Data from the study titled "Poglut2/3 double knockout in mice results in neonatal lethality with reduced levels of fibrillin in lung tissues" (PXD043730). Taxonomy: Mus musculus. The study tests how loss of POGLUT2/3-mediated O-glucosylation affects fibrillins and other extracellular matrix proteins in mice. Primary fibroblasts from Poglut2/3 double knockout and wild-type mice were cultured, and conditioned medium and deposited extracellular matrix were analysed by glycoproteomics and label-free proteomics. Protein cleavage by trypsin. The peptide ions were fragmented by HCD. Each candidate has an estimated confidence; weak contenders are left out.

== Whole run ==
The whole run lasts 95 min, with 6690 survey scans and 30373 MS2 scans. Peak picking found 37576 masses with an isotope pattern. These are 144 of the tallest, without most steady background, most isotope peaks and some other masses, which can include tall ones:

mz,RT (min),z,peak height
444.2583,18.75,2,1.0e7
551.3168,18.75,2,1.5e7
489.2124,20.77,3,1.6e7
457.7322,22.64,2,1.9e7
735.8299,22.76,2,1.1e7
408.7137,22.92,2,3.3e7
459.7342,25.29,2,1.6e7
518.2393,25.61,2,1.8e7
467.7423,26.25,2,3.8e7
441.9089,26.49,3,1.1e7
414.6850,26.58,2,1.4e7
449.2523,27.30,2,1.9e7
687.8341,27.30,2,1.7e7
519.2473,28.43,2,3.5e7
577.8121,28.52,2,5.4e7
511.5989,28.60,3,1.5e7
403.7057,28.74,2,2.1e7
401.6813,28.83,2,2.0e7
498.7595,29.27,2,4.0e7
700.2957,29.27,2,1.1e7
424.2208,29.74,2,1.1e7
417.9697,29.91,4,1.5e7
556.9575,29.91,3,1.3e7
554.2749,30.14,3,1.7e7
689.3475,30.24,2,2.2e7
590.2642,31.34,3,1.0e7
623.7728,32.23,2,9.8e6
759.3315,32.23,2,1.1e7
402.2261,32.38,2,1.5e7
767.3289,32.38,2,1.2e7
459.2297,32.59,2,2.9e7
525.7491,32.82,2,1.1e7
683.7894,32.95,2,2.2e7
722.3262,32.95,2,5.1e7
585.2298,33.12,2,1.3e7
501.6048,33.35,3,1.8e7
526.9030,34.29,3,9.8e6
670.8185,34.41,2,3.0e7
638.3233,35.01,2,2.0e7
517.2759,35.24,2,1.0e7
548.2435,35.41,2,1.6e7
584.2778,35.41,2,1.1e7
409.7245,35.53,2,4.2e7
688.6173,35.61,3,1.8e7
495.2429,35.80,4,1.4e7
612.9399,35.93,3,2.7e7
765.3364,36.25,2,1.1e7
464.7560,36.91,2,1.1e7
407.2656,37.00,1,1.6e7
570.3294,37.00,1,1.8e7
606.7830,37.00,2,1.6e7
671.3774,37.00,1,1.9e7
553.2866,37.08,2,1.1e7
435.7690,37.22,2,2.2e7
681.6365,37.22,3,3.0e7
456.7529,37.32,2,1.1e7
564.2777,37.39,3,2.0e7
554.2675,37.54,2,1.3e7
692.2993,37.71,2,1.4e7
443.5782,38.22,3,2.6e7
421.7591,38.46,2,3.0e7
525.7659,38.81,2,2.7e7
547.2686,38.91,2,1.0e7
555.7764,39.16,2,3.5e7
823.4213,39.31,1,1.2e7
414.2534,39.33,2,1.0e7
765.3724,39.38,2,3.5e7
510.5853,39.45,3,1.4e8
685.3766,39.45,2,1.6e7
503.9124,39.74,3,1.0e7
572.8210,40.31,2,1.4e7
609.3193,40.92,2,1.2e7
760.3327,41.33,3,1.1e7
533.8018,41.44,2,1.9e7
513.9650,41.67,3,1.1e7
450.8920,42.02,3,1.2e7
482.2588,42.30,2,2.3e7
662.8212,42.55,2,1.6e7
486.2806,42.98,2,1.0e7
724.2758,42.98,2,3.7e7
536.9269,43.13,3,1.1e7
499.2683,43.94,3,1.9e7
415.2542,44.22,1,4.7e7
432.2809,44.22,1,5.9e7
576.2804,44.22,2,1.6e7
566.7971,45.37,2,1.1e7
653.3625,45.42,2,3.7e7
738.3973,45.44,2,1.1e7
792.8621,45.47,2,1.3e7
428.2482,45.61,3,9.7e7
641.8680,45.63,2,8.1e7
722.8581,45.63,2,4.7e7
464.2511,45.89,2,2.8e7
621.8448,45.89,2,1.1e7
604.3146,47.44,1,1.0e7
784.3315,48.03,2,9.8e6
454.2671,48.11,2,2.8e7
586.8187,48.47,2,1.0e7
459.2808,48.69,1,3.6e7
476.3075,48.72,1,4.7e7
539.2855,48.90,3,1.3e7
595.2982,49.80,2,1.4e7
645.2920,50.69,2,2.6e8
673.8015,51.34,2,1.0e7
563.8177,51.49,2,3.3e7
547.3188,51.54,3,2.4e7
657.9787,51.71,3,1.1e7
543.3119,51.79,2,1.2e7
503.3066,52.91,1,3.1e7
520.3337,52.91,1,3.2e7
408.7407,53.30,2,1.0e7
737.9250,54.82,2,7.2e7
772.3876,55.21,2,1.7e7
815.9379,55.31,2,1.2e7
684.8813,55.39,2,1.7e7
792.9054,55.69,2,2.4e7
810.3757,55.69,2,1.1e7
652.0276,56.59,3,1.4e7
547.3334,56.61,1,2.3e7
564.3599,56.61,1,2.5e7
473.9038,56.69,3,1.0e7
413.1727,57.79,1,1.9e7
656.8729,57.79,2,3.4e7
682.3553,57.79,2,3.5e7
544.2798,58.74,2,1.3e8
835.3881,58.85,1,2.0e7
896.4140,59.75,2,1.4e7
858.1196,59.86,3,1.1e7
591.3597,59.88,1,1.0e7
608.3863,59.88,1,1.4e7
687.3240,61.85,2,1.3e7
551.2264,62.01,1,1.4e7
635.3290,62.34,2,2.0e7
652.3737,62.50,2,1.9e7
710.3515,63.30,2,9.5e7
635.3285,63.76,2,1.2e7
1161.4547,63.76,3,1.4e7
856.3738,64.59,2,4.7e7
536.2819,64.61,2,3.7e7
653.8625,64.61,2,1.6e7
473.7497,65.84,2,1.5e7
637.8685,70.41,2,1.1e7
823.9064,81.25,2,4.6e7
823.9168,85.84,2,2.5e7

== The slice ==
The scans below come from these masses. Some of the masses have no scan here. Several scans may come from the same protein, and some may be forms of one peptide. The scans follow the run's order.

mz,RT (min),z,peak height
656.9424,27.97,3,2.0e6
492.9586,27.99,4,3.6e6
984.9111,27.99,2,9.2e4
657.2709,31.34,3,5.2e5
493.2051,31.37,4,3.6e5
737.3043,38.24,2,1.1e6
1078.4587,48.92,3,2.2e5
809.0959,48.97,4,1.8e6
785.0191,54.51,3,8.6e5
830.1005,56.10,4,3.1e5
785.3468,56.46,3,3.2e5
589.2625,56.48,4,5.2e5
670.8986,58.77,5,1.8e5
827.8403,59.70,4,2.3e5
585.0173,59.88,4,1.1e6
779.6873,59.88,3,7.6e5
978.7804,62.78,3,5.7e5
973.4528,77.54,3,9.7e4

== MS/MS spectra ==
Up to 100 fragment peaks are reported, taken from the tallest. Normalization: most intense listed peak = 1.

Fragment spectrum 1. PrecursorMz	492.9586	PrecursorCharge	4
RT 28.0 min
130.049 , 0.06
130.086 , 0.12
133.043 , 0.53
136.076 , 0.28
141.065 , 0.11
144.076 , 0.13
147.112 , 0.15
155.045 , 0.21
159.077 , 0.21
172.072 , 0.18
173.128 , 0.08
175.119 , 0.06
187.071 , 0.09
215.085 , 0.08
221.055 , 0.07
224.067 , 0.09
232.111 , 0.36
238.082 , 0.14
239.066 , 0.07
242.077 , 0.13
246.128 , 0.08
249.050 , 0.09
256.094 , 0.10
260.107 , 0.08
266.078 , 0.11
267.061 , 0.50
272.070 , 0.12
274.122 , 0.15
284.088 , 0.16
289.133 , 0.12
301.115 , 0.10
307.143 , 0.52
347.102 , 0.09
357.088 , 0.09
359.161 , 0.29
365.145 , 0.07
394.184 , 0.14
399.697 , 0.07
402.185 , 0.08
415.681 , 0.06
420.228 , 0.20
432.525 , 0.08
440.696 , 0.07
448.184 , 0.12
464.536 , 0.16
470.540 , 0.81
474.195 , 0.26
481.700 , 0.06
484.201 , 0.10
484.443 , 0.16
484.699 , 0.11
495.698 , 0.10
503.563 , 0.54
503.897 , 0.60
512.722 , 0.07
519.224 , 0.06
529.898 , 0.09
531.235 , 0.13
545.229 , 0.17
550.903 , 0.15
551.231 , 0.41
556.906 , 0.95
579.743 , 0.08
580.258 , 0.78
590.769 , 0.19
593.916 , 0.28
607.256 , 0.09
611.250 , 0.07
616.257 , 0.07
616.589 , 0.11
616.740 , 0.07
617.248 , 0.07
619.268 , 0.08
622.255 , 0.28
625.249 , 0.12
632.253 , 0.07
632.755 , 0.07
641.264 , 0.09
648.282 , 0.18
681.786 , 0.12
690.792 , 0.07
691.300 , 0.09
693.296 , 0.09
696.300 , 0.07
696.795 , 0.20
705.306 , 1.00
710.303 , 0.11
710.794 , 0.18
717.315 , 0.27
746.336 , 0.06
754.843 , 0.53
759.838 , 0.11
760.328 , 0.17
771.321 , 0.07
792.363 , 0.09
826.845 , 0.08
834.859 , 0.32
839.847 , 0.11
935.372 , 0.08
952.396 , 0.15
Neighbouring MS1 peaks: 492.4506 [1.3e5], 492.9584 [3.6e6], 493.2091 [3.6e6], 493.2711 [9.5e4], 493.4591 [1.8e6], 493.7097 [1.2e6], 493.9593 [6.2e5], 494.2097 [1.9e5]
Peak identities:
147.112  y1 +K
307.143  y2 +C[Carbamidomethyl]
420.228  y3 +I
580.258  y4 +C[Carbamidomethyl]
717.315  y5 +H
359.161  y5(2+)
440.696  y6(2+) +Y
484.201  y7(2+) +S
512.722  y8(2+) +G
590.769  y9(2+) +R
394.184  y9(3+)
648.282  y10(2+) +D
432.525  y10(3+)
705.306  y11(2+) +N
470.540  y11(3+)
754.843  y12(2+) +V
503.563  y12(3+)
834.859  y13(2+) +C[Carbamidomethyl]
556.906  y13(3+)
172.072  b2 +NG
301.115  b3 +E
545.229  b10(2+)
130.086  y1-NH3
289.133  y2-H2O
696.300  y11-H2O(2+)
696.795  y11-NH3(2+)
746.336  y12-NH3(2+)
155.045  b2-NH3
284.088  b3-NH3
144.076  a2
159.077  GE-CO internal
187.071  GE internal
232.111  C[Carbamidomethyl]V-CO internal
246.128  C[Carbamidomethyl]I-CO internal
260.107  C[Carbamidomethyl]V internal
274.122  C[Carbamidomethyl]I internal
347.102  GEC[Carbamidomethyl] internal
133.043  imm C(cam)
136.076  imm Y
484.699  y7(2+) iso1
503.897  y12(3+) iso1
Interpretation: NGEC[Carbamidomethyl]VNDRGSYHC[Carbamidomethyl]IC[Carbamidomethyl]K
Confidence: 0.99

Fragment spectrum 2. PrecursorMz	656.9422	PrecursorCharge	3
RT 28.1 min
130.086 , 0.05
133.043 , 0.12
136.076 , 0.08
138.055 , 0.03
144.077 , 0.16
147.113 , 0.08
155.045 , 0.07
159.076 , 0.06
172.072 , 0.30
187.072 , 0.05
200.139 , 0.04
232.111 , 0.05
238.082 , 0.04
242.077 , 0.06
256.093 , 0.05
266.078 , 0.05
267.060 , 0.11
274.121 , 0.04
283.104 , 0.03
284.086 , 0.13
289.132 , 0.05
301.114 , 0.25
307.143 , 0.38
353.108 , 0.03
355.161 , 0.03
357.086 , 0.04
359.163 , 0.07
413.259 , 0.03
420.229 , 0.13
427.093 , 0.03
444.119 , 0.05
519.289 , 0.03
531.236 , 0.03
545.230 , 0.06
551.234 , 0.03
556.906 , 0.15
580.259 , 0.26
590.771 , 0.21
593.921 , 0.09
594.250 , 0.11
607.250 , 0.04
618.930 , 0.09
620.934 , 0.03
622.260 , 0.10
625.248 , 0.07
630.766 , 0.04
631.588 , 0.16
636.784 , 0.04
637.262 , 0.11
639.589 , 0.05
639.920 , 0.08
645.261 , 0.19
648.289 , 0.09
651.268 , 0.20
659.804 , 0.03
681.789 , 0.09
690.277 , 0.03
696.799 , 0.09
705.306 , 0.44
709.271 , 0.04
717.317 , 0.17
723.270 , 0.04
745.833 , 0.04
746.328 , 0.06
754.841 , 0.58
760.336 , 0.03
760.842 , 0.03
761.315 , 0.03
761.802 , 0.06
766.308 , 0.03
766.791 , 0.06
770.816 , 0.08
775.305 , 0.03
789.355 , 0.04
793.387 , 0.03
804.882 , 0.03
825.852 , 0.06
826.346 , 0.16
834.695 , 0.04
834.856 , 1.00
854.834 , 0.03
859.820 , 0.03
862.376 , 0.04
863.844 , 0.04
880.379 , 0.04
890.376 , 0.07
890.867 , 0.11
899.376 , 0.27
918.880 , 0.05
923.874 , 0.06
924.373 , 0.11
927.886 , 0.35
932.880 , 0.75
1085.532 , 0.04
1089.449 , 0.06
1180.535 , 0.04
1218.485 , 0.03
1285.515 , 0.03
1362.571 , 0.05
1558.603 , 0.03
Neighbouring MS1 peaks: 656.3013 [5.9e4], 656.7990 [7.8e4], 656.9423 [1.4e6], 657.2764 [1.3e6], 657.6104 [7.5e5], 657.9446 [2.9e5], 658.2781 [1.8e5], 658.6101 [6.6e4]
The same neutral mass as scan 1, at another charge and at about the same time. Shared peaks include that scan's y5, y5(2+), y9(2+), y10(2+), y11(2+), y12(2+), y13(2+) and y13(3+).
Peak identities:
147.113  y1 +K
307.143  y2 +C[Carbamidomethyl]
420.229  y3 +I
580.259  y4 +C[Carbamidomethyl]
717.317  y5 +H
359.163  y5(2+)
880.379  y6 +Y
1180.535  y9 +RGS
590.771  y9(2+)
648.289  y10(2+) +D
705.306  y11(2+) +N
754.841  y12(2+) +V
834.856  y13(2+) +C[Carbamidomethyl]
556.906  y13(3+)
899.376  y14(2+) +E
927.886  y15(2+) +G
618.930  y15(3+)
172.072  b2 +NG
301.114  b3 +E
775.305  b13(2+)
130.086  y1-NH3
289.132  y2-H2O
696.799  y11-NH3(2+)
745.833  y12-H2O(2+)
746.328  y12-NH3(2+)
825.852  y13-H2O(2+)
826.346  y13-NH3(2+)
890.376  y14-H2O(2+)
890.867  y14-NH3(2+)
918.880  y15-H2O(2+)
155.045  b2-NH3
283.104  b3-H2O
284.086  b3-NH3
444.119  b4-NH3
766.791  b13-NH3(2+)
144.077  a2
651.268  precursor-NH3(3+)
159.076  GE-CO internal
187.072  GE internal
274.121  C[Carbamidomethyl]I internal
133.043  imm C(cam)
136.076  imm Y
Interpretation: NGEC[Carbamidomethyl]VNDRGSYHC[Carbamidomethyl]IC[Carbamidomethyl]K
Confidence: 0.99

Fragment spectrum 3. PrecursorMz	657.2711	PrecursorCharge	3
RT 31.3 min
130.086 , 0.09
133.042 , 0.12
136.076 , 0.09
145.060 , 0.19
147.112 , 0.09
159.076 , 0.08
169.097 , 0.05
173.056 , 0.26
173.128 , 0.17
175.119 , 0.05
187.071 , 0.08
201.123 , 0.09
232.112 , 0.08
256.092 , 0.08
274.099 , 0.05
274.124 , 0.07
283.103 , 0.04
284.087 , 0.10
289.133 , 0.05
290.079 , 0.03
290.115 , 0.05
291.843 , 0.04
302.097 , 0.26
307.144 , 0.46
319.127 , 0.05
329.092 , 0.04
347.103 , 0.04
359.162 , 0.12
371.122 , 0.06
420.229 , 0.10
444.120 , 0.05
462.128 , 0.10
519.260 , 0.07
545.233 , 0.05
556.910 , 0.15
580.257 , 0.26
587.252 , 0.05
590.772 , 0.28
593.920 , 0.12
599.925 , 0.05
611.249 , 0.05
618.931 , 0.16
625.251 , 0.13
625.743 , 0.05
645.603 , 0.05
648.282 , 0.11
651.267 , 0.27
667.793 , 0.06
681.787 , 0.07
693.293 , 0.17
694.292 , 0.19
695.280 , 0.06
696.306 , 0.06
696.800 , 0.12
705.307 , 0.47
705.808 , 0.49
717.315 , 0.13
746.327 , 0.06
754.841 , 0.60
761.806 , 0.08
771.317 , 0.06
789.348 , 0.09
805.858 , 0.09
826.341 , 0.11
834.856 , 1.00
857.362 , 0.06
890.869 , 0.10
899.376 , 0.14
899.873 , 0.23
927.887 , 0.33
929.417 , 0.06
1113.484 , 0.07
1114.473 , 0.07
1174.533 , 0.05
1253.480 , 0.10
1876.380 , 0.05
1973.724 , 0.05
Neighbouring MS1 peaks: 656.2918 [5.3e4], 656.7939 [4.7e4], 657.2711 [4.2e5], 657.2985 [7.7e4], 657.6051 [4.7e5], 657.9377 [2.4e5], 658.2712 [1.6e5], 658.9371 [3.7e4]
Against scan 1, this peptide measures about 0.99 Da heavier. The peaks in common include that scan's y5, y5(2+), y9(2+), y10(2+), y11(2+), y12(2+), y13(2+) and y13(3+). Moved by the same mass: scan 1's b2 to 173.056, b3 to 302.097.
Peak identities:
147.112  y1 +K
307.144  y2 +C[Carbamidomethyl]
420.229  y3 +I
580.257  y4 +C[Carbamidomethyl]
717.315  y5 +H
359.162  y5(2+)
590.772  y9(2+)
648.282  y10(2+) +D
705.307  y11(2+) +N
754.841  y12(2+) +V
834.856  y13(2+) +C[Carbamidomethyl]
556.910  y13(3+)
899.376  y14(2+) +E
927.887  y15(2+) +G
618.931  y15(3+)
173.056  b2 +N[Deamidated]G
302.097  b3 +E
462.128  b4 +C[Carbamidomethyl]
1253.480  b11
130.086  y1-NH3
289.133  y2-H2O
290.115  y2-NH3
696.306  y11-H2O(2+)
746.327  y12-NH3(2+)
826.341  y13-NH3(2+)
890.869  y14-NH3(2+)
284.087  b3-H2O
444.120  b4-H2O
145.060  a2
651.267  precursor-H2O(3+)
159.076  GE-CO internal
187.071  GE internal
274.124  C[Carbamidomethyl]I internal
290.079  EC[Carbamidomethyl] internal
329.092  GEC[Carbamidomethyl]-H2O internal
347.103  GEC[Carbamidomethyl] internal
133.042  imm C(cam)
136.076  imm Y
705.808  y11(2+) iso1
899.873  y14(2+) iso1
Interpretation: N[Deamidated]GEC[Carbamidomethyl]VNDRGSYHC[Carbamidomethyl]IC[Carbamidomethyl]K
Confidence: 0.99

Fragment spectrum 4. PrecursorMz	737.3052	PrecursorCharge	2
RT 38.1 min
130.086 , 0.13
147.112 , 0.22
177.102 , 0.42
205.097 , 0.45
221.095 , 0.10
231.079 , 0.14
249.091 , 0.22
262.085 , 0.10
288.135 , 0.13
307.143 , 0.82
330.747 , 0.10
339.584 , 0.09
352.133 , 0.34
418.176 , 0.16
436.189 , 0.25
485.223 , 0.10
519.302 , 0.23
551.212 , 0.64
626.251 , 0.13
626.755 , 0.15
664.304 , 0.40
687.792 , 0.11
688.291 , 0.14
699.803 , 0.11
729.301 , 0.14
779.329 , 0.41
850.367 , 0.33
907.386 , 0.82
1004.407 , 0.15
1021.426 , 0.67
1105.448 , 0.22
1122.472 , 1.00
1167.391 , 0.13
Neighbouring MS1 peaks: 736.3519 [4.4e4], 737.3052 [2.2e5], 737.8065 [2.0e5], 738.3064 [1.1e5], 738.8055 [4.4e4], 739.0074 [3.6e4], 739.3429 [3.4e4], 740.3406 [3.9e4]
Peak identities:
147.112  y1 +K
307.143  y2 +C[Carbamidomethyl]
436.189  y3 +E
551.212  y4 +D
664.304  y5 +I
779.329  y6 +D
850.367  y7 +A
907.386  y8 +G
1021.426  y9 +N
1122.472  y10 +T
205.097  b2 +GF
352.133  b3 +M[Oxidation]
130.086  y1-NH3
418.176  y3-H2O
1004.407  y9-NH3
1105.448  y10-NH3
626.251  y11-H2O(2+)
626.755  y11-NH3(2+)
288.135  b3-CH4SO
177.102  a2
221.095  M[Oxidation]T-CO internal
231.079  M[Oxidation]T-H2O internal
249.091  M[Oxidation]T internal
Interpretation: GFM[Oxidation]TNGADIDEC[Carbamidomethyl]K
Confidence: 0.99

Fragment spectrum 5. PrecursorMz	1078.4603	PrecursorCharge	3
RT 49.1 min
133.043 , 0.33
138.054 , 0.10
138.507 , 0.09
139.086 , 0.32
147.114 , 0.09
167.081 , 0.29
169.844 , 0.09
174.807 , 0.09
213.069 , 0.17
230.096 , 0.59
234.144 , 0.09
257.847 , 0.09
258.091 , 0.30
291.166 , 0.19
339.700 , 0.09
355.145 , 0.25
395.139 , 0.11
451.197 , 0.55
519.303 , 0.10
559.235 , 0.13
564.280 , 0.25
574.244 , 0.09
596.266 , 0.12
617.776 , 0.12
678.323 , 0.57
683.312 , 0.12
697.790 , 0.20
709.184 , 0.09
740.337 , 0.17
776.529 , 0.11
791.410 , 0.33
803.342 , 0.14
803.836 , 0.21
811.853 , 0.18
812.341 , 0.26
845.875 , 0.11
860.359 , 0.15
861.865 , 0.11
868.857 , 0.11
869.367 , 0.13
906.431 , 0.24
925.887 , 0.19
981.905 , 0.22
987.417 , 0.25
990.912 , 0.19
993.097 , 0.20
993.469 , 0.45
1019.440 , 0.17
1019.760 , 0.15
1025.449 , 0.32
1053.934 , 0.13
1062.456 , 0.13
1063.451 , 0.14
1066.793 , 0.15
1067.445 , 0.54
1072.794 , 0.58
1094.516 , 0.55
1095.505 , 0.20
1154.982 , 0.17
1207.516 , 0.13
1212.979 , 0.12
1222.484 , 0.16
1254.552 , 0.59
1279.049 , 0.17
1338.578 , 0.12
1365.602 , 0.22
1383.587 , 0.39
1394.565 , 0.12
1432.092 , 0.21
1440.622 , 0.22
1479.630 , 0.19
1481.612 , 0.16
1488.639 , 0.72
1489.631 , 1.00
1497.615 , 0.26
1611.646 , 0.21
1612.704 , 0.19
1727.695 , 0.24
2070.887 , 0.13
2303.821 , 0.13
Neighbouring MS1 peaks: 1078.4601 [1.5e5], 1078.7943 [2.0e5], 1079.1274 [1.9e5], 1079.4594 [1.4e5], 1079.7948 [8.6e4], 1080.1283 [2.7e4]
Peak identities:
147.114  y1 +K
234.144  y2 +S
291.166  y3 +G
451.197  y4 +C[Carbamidomethyl]
564.280  y5 +L
678.323  y6 +N
791.410  y7 +I
906.431  y8 +D
993.469  y9 +S
1094.516  y10 +T
1254.552  y11 +C[Carbamidomethyl]
1383.587  y12 +E
1497.615  y13 +N
1154.982  y20(2+)
1488.639  y26(2+)
258.091  b2 +C[Carbamidomethyl]P
355.145  b3 +P
559.235  b5 +GF
1062.456  b9
617.776  b11(2+) +TA
1394.565  b12 +C[Carbamidomethyl]
697.790  b12(2+)
811.853  b14(2+) +ID
868.857  b15(2+) +N
925.887  b16(2+) +N
1479.630  y13-H2O
1489.631  b13-H2O
803.342  b14-NH3(2+)
860.359  b15-NH3(2+)
981.905  b17-NH3(2+)
1212.979  b21-H2O(2+)
133.043  a1
230.096  a2
1063.451  b9 iso1
Interpretation: C[Carbamidomethyl]PPGFTQHHTAC[Carbamidomethyl]IDNNEC[Carbamidomethyl]TSDINLC[Carbamidomethyl]GSK
Confidence: 0.99

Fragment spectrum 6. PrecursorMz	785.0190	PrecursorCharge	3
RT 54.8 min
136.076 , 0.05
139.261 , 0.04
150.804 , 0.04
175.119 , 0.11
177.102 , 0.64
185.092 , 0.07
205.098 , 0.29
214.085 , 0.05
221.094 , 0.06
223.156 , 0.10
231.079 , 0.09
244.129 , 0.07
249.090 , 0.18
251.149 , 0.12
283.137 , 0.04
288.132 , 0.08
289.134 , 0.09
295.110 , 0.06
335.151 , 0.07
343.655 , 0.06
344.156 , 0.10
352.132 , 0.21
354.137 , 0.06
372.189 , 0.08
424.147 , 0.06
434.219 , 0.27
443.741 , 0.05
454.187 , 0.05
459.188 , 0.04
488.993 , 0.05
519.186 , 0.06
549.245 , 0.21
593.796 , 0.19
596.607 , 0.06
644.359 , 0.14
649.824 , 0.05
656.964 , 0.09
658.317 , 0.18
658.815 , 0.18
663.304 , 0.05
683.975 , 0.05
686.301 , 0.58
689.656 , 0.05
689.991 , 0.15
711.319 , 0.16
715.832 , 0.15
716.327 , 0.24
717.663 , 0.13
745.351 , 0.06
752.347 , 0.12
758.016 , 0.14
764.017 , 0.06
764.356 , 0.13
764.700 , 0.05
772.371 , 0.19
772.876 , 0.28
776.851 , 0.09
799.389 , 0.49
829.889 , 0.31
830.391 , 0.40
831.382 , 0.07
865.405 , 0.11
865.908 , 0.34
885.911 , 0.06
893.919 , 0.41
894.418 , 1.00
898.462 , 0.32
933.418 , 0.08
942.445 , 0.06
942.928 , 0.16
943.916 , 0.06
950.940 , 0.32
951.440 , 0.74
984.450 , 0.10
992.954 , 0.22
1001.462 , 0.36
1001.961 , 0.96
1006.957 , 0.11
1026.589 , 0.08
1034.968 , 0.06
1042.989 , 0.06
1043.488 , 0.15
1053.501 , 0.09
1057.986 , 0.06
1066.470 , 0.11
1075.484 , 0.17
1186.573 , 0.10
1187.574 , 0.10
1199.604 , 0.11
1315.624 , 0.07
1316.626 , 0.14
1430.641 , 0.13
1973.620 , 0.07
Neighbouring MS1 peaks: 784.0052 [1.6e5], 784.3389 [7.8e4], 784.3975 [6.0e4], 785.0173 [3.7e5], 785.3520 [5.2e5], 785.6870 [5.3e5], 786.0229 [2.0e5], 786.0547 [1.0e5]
Compared with scan 4, this peptide measures about 879.44 Da heavier. Shared peaks include scan 4's b2 and b3. Shifted by that mass: that scan's y2 to 1186.573 (y9 here), y3 to 1315.624 (y10 here), y4 to 1430.641 (y11 here).
Peak identities:
175.119  y1 +R
335.151  y2 +C[Carbamidomethyl]
434.219  y3 +V
549.245  y4 +D
686.301  y5 +H
343.655  y5(2+)
799.389  y6 +I
898.462  y7 +V
1186.573  y9 +C[Carbamidomethyl]K
593.796  y9(2+)
1315.624  y10 +E
658.317  y10(2+)
1430.641  y11 +D
715.832  y11(2+)
772.371  y12(2+) +I
829.889  y13(2+) +D
865.405  y14(2+) +A
893.919  y15(2+) +G
950.940  y16(2+) +N
1001.462  y17(2+) +T
205.098  b2 +GF
352.132  b3 +M[Oxidation]
992.954  y17-NH3(2+)
1066.470  y18-NH3(2+)
288.132  b3-CH4SO
177.102  a2
344.156  TNGA internal
658.815  y10(2+) iso1
716.327  y11(2+) iso1
772.876  y12(2+) iso1
830.391  y13(2+) iso1
1187.574  y9 iso1
Interpretation: GFM[Oxidation]TNGADIDEC[Carbamidomethyl]KVIHDVC[Carbamidomethyl]R
Confidence: 0.99

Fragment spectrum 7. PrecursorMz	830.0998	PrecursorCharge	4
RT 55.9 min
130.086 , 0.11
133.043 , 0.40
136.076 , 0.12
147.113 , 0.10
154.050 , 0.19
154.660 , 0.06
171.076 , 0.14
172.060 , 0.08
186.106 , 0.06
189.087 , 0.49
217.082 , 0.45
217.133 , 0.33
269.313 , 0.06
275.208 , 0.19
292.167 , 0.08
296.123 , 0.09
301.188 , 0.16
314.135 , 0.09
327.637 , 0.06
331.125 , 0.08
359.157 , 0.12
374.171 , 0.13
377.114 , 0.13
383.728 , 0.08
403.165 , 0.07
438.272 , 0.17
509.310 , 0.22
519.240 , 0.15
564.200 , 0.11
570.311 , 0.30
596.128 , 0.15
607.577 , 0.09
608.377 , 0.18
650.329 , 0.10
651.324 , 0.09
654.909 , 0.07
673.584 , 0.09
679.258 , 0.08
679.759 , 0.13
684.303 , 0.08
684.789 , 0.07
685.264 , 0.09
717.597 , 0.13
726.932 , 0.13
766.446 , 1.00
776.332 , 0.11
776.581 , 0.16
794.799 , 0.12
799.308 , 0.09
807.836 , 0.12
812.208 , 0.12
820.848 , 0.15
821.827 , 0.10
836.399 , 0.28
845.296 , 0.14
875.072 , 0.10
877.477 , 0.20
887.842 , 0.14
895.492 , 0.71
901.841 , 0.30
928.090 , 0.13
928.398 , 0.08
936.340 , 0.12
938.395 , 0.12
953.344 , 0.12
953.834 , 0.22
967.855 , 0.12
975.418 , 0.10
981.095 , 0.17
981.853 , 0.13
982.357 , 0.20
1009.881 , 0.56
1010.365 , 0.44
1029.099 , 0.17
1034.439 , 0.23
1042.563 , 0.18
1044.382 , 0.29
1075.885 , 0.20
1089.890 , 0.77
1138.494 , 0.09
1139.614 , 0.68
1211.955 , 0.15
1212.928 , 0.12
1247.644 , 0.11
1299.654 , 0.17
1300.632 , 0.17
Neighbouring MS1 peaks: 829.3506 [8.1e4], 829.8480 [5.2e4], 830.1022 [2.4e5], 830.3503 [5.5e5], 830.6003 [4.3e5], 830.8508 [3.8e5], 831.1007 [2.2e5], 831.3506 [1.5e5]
Peak identities:
147.113  y1 +K
275.208  y2 +K
438.272  y3 +Y
509.310  y4 +A
608.377  y5 +V
766.446  y7 +GT
383.728  y7(2+)
895.492  y8 +E
1042.563  y9 +F
1139.614  y10 +P
570.311  y10(2+)
1299.654  y11 +C[Carbamidomethyl]
650.329  y11(2+)
981.095  y25(3+)
1034.439  y26(3+) +C[Carbamidomethyl]
217.082  b2 +SE
377.114  b3 +C[Carbamidomethyl]
812.208  b6 +C[Carbamidomethyl]C[Carbamidomethyl]D
953.344  b16(2+)
1009.881  b17(2+) +I
673.584  b17(3+)
1089.890  b18(2+) +C[Carbamidomethyl]
726.932  b18(3+)
1211.955  b20(2+) +PF
130.086  y1-NH3
877.477  y8-H2O
189.087  a2
292.167  YK internal
374.171  PFE internal
403.165  C[Carbamidomethyl]EI internal
596.128  C[Carbamidomethyl]C[Carbamidomethyl]C[Carbamidomethyl]D internal
133.043  imm C(cam)
136.076  imm Y
Interpretation: SEC[Carbamidomethyl]C[Carbamidomethyl]C[Carbamidomethyl]DGGRGWGPHC[Carbamidomethyl]EIC[Carbamidomethyl]PFEGTVAYKK
Confidence: 0.99

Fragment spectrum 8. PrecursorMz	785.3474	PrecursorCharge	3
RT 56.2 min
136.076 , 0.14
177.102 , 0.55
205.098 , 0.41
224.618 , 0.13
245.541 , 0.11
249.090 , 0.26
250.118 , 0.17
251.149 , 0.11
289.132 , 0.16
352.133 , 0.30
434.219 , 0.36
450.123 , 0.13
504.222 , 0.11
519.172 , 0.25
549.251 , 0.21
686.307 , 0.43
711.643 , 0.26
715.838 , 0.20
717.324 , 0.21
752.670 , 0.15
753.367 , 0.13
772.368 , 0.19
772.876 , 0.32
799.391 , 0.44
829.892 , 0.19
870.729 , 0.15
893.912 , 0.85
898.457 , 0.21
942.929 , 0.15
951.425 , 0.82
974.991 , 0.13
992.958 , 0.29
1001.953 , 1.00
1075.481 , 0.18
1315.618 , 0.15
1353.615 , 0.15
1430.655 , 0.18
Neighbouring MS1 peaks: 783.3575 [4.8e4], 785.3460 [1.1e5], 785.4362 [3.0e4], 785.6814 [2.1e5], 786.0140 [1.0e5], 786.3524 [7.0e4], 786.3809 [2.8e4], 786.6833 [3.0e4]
Compared with scan 6, this peptide measures about 0.99 Da heavier. The peaks in common include scan 6's y6, y7, y10, y11, y11(2+), y12(2+), y13(2+) and y15(2+). Moved by the same mass, divided by the ion's charge: scan 6's y16(2+) to 951.425, y17(2+) to 1001.953.
Peak identities:
434.219  y3 +VC[Carbamidomethyl]R
549.251  y4 +D
686.307  y5 +H
799.391  y6 +I
898.457  y7 +V
1315.618  y10 +EC[Carbamidomethyl]K
1430.655  y11 +D
715.838  y11(2+)
772.368  y12(2+) +I
829.892  y13(2+) +D
893.912  y15(2+) +GA
951.425  y16(2+) +N[Deamidated]
1001.953  y17(2+) +T
1075.481  y18(2+) +M[Oxidation]
205.098  b2 +GF
352.133  b3 +M[Oxidation]
942.929  y16-NH3(2+)
992.958  y17-H2O(2+)
177.102  a2
249.090  M[Oxidation]T internal
251.149  IH internal
289.132  C[Carbamidomethyl]K internal
772.876  y12(2+) iso1
Interpretation: GFM[Oxidation]TN[Deamidated]GADIDEC[Carbamidomethyl]KVIHDVC[Carbamidomethyl]R
Confidence: 0.99

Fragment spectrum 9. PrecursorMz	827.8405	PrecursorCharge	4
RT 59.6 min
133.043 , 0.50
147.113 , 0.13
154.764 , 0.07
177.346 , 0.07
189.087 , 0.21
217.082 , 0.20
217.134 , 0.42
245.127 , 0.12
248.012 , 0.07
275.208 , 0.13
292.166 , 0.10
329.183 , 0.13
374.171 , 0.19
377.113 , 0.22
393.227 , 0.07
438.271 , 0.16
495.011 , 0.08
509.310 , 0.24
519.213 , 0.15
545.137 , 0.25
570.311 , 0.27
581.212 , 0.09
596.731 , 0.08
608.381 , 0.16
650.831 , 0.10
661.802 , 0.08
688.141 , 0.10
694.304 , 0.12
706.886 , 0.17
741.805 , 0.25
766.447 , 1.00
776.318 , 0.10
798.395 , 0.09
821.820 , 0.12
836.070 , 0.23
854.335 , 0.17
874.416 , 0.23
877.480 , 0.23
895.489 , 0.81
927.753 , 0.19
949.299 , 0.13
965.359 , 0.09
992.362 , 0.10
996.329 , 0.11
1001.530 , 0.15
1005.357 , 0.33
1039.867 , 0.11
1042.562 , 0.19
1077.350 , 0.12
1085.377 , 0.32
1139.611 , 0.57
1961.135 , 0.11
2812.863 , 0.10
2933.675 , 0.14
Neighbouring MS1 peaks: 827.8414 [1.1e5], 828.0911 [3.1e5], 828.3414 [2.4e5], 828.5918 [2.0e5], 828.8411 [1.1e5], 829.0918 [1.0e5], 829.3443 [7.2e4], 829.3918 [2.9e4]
Compared with scan 7, the neutral mass is about 9.04 Da lighter. Shared peaks include that scan's y3, y4, y5, y7, y8, y9, y10 and y10(2+). Moved by the same mass, divided by the ion's charge: that scan's b17(2+) to 1005.357, b18(2+) to 1085.377.
Peak identities:
147.113  y1 +K
275.208  y2 +K
438.271  y3 +Y
509.310  y4 +A
608.381  y5 +V
766.447  y7 +GT
895.489  y8 +E
1042.562  y9 +F
1139.611  y10 +P
570.311  y10(2+)
836.070  y22(3+)
874.416  y23(3+) +D
927.753  y24(3+) +C[Carbamidomethyl]
217.082  b2 +SE
377.113  b3 +C[Carbamidomethyl]
688.141  b5 +C[Trioxidation]C[Carbamidomethyl]
1005.357  b17(2+)
1085.377  b18(2+) +C[Carbamidomethyl]
877.480  y8-H2O
189.087  a2
217.134  PF-CO internal
245.127  PF internal
292.166  YK internal
329.183  GTVA internal
374.171  PFE internal
133.043  imm C(cam)
Interpretation: SEC[Carbamidomethyl]C[Trioxidation]C[Carbamidomethyl]DGGRGWGPHC[Carbamidomethyl]EIC[Carbamidomethyl]PFEGTVAYKK
Confidence: 0.85
Alternative assignments: something unlisted (prob. 0.15)

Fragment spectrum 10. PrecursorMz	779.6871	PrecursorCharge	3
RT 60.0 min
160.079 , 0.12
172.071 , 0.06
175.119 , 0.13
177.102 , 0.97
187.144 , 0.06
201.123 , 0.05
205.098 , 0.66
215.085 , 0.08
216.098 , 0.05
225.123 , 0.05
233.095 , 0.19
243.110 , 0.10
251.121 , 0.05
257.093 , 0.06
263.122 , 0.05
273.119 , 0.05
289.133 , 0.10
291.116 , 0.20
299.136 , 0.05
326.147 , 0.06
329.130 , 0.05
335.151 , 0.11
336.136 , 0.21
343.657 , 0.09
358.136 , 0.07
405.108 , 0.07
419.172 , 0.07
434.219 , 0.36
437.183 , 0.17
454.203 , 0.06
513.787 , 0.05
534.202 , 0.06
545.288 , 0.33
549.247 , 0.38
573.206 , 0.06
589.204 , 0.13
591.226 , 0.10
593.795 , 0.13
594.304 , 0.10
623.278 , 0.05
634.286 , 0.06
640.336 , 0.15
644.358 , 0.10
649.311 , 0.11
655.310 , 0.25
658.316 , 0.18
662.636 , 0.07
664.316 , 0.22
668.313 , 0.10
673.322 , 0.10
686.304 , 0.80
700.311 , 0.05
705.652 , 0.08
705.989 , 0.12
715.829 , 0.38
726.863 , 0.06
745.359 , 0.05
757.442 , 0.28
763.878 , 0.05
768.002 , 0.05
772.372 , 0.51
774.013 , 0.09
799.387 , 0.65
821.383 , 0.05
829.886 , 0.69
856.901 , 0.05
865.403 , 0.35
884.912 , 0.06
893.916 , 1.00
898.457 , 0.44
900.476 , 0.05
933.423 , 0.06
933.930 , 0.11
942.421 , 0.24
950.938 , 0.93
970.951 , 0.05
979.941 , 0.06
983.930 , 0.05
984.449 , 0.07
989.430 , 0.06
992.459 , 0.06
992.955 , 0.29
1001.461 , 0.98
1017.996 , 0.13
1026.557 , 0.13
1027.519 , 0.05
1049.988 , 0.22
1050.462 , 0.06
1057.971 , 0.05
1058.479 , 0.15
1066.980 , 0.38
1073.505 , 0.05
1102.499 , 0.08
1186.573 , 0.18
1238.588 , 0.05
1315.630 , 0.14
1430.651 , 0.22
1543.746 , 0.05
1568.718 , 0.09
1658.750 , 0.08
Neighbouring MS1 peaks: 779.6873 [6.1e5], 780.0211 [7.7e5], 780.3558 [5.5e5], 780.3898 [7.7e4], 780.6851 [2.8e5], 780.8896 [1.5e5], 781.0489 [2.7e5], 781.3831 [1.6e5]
Relative to scan 6, this peptide measures about 16.00 Da lighter. The peaks in common include scan 6's y11, y11(2+), y12(2+), y13(2+), y14(2+), y15(2+), y16(2+) and y17(2+). Shifted by that mass: that scan's b3 to 336.136.
Peak identities:
175.119  y1 +R
335.151  y2 +C[Carbamidomethyl]
434.219  y3 +V
549.247  y4 +D
686.304  y5 +H
343.657  y5(2+)
799.387  y6 +I
898.457  y7 +V
1026.557  y8 +K
1186.573  y9 +C[Carbamidomethyl]
593.795  y9(2+)
1315.630  y10 +E
658.316  y10(2+)
1430.651  y11 +D
715.829  y11(2+)
1543.746  y12 +I
772.372  y12(2+)
1658.750  y13 +D
829.886  y13(2+)
865.403  y14(2+) +A
893.916  y15(2+) +G
950.938  y16(2+) +N
1001.461  y17(2+) +T
1066.980  y18(2+) +M
205.098  b2 +GF
336.136  b3 +M
437.183  b4 +T
649.311  y10-H2O(2+)
884.912  y15-H2O(2+)
942.421  y16-NH3(2+)
992.459  y17-H2O(2+)
1057.971  y18-H2O(2+)
1058.479  y18-NH3(2+)
419.172  b4-H2O
534.202  b5-NH3
591.226  b6-NH3
992.955  b18-H2O(2+)
177.102  a2
774.013  precursor-NH3(3+)
172.071  NG internal
215.085  MT-H2O internal
216.098  TN internal
233.095  MT internal
243.110  NGA internal
273.119  TNG internal
289.133  C[Carbamidomethyl]K internal
358.136  NGAD internal
405.108  DEC[Carbamidomethyl] internal
Interpretation: GFMTNGADIDEC[Carbamidomethyl]KVIHDVC[Carbamidomethyl]R
Confidence: 0.99

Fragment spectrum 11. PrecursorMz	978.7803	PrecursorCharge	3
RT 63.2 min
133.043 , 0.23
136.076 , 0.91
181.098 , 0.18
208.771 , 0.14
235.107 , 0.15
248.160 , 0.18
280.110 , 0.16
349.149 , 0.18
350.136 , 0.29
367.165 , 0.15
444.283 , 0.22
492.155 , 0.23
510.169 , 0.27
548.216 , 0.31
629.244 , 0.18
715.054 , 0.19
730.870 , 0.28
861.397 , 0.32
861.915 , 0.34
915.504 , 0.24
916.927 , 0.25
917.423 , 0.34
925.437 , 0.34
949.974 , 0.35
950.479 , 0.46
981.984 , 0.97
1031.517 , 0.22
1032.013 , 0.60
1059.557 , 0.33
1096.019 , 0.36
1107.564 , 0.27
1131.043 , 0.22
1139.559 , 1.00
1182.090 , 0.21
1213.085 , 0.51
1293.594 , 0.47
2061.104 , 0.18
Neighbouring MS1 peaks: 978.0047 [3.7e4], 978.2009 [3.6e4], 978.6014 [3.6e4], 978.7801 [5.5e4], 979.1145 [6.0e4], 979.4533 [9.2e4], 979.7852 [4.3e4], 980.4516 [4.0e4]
Peak identities:
248.160  y2 +TK
444.283  y4 +PV
915.504  y8
1059.557  y10 +GS
730.870  y13(2+) +C[Carbamidomethyl]QI
925.437  y16(2+) +QNM[Oxidation]
981.984  y17(2+) +L
1031.517  y18(2+) +V
1139.559  y20(2+) +SE
1213.085  y21(2+) +F
350.136  b3 +EGY
510.169  b4 +C[Carbamidomethyl]
916.927  y16-NH3(2+)
1131.043  y20-NH3(2+)
492.155  b4-H2O
235.107  FS internal
133.043  imm C(cam)
136.076  imm Y
917.423  y16-NH3(2+) iso1
Interpretation: EGYC[Carbamidomethyl]FSEVLQNM[Oxidation]C[Carbamidomethyl]QIGSSNRNPVTK
Confidence: 0.99

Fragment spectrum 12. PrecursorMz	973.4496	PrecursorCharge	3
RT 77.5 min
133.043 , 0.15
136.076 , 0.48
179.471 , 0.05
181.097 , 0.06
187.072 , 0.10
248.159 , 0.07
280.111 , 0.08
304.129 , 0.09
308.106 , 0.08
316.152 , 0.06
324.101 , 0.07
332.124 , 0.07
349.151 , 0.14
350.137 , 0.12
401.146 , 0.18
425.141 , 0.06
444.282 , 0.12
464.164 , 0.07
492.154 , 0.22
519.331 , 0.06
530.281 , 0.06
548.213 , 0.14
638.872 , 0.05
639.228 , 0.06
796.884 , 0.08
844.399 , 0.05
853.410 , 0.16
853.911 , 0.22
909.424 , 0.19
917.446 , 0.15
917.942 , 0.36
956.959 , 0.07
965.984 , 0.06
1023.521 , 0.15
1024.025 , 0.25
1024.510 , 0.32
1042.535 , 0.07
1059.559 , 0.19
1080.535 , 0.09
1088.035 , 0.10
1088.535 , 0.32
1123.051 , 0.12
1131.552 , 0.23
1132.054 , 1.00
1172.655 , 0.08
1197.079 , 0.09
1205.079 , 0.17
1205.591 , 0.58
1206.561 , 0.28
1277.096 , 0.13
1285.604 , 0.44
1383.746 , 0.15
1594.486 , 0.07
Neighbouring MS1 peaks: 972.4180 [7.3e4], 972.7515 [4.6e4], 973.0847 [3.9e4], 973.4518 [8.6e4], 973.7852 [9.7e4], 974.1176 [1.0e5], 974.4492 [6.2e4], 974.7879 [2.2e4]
Against scan 11, the neutral mass is about 15.99 Da lighter. The peaks in common include scan 11's b3, y2, y4 and y10. Shifted by that mass, divided by the ion's charge: that scan's y16(2+) to 917.446, y18(2+) to 1023.521, y20(2+) to 1131.552, y21(2+) to 1205.079.
Peak identities:
248.159  y2 +TK
444.282  y4 +PV
1059.559  y10
530.281  y10(2+)
1172.655  y11 +I
853.410  y15(2+)
917.446  y16(2+) +Q
1023.521  y18(2+) +VL
1088.035  y19(2+) +E
1131.552  y20(2+) +S
1205.079  y21(2+) +F
187.072  b2 +EG
350.137  b3 +Y
1042.535  y10-NH3
844.399  y15-H2O(2+)
1123.051  y20-NH3(2+)
332.124  b3-H2O
492.154  b4-H2O
639.228  b5-H2O
316.152  SEV internal
133.043  imm C(cam)
136.076  imm Y
853.911  y15(2+) iso1
1024.025  y18(2+) iso1
Interpretation: EGYC[Carbamidomethyl]FSEVLQNMC[Carbamidomethyl]QIGSSNRNPVTK
Confidence: 0.99

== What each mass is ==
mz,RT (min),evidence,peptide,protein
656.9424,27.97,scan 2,NGEC[Carbamidomethyl]VNDRGSYHC[Carbamidomethyl]IC[Carbamidomethyl]K,Fbn1
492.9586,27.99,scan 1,NGEC[Carbamidomethyl]VNDRGSYHC[Carbamidomethyl]IC[Carbamidomethyl]K,Fbn1
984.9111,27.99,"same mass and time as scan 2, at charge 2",NGEC[Carbamidomethyl]VNDRGSYHC[Carbamidomethyl]IC[Carbamidomethyl]K,Fbn1
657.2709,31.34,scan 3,N[Deamidated]GEC[Carbamidomethyl]VNDRGSYHC[Carbamidomethyl]IC[Carbamidomethyl]K,Fbn1
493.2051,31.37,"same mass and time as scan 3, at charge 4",N[Deamidated]GEC[Carbamidomethyl]VNDRGSYHC[Carbamidomethyl]IC[Carbamidomethyl]K,Fbn1
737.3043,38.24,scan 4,GFM[Oxidation]TNGADIDEC[Carbamidomethyl]K,Fbn1
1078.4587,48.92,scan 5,C[Carbamidomethyl]PPGFTQHHTAC[Carbamidomethyl]IDNNEC[Carbamidomethyl]TSDINLC[Carbamidomethyl]GSK,Fbn1
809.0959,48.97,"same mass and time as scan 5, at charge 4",C[Carbamidomethyl]PPGFTQHHTAC[Carbamidomethyl]IDNNEC[Carbamidomethyl]TSDINLC[Carbamidomethyl]GSK,Fbn1
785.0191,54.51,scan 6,GFM[Oxidation]TNGADIDEC[Carbamidomethyl]KVIHDVC[Carbamidomethyl]R,Fbn1
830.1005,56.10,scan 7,SEC[Carbamidomethyl]C[Carbamidomethyl]C[Carbamidomethyl]DGGRGWGPHC[Carbamidomethyl]EIC[Carbamidomethyl]PFEGTVAYKK,Fbn1
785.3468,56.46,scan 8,GFM[Oxidation]TN[Deamidated]GADIDEC[Carbamidomethyl]KVIHDVC[Carbamidomethyl]R,Fbn1
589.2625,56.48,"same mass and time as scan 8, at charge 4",GFM[Oxidation]TN[Deamidated]GADIDEC[Carbamidomethyl]KVIHDVC[Carbamidomethyl]R,Fbn1
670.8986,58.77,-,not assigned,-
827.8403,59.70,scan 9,SEC[Carbamidomethyl]C[Trioxidation]C[Carbamidomethyl]DGGRGWGPHC[Carbamidomethyl]EIC[Carbamidomethyl]PFEGTVAYKK,Fbn1
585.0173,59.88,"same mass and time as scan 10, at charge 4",GFMTNGADIDEC[Carbamidomethyl]KVIHDVC[Carbamidomethyl]R,Fbn1
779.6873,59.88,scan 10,GFMTNGADIDEC[Carbamidomethyl]KVIHDVC[Carbamidomethyl]R,Fbn1
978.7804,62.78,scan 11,EGYC[Carbamidomethyl]FSEVLQNM[Oxidation]C[Carbamidomethyl]QIGSSNRNPVTK,Fbn1
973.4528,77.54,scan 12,EGYC[Carbamidomethyl]FSEVLQNMC[Carbamidomethyl]QIGSSNRNPVTK,Fbn1

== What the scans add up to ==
- Scans 1, 2, 3, 4, 5, 6, 7, 8, 9, 10, 11 and 12: 6 peptides of Fibrillin-1 (Fbn1, Q61554). These scans cover residues 2338-2390, 2397-2432 and 2513-2540 of its 2873 residues.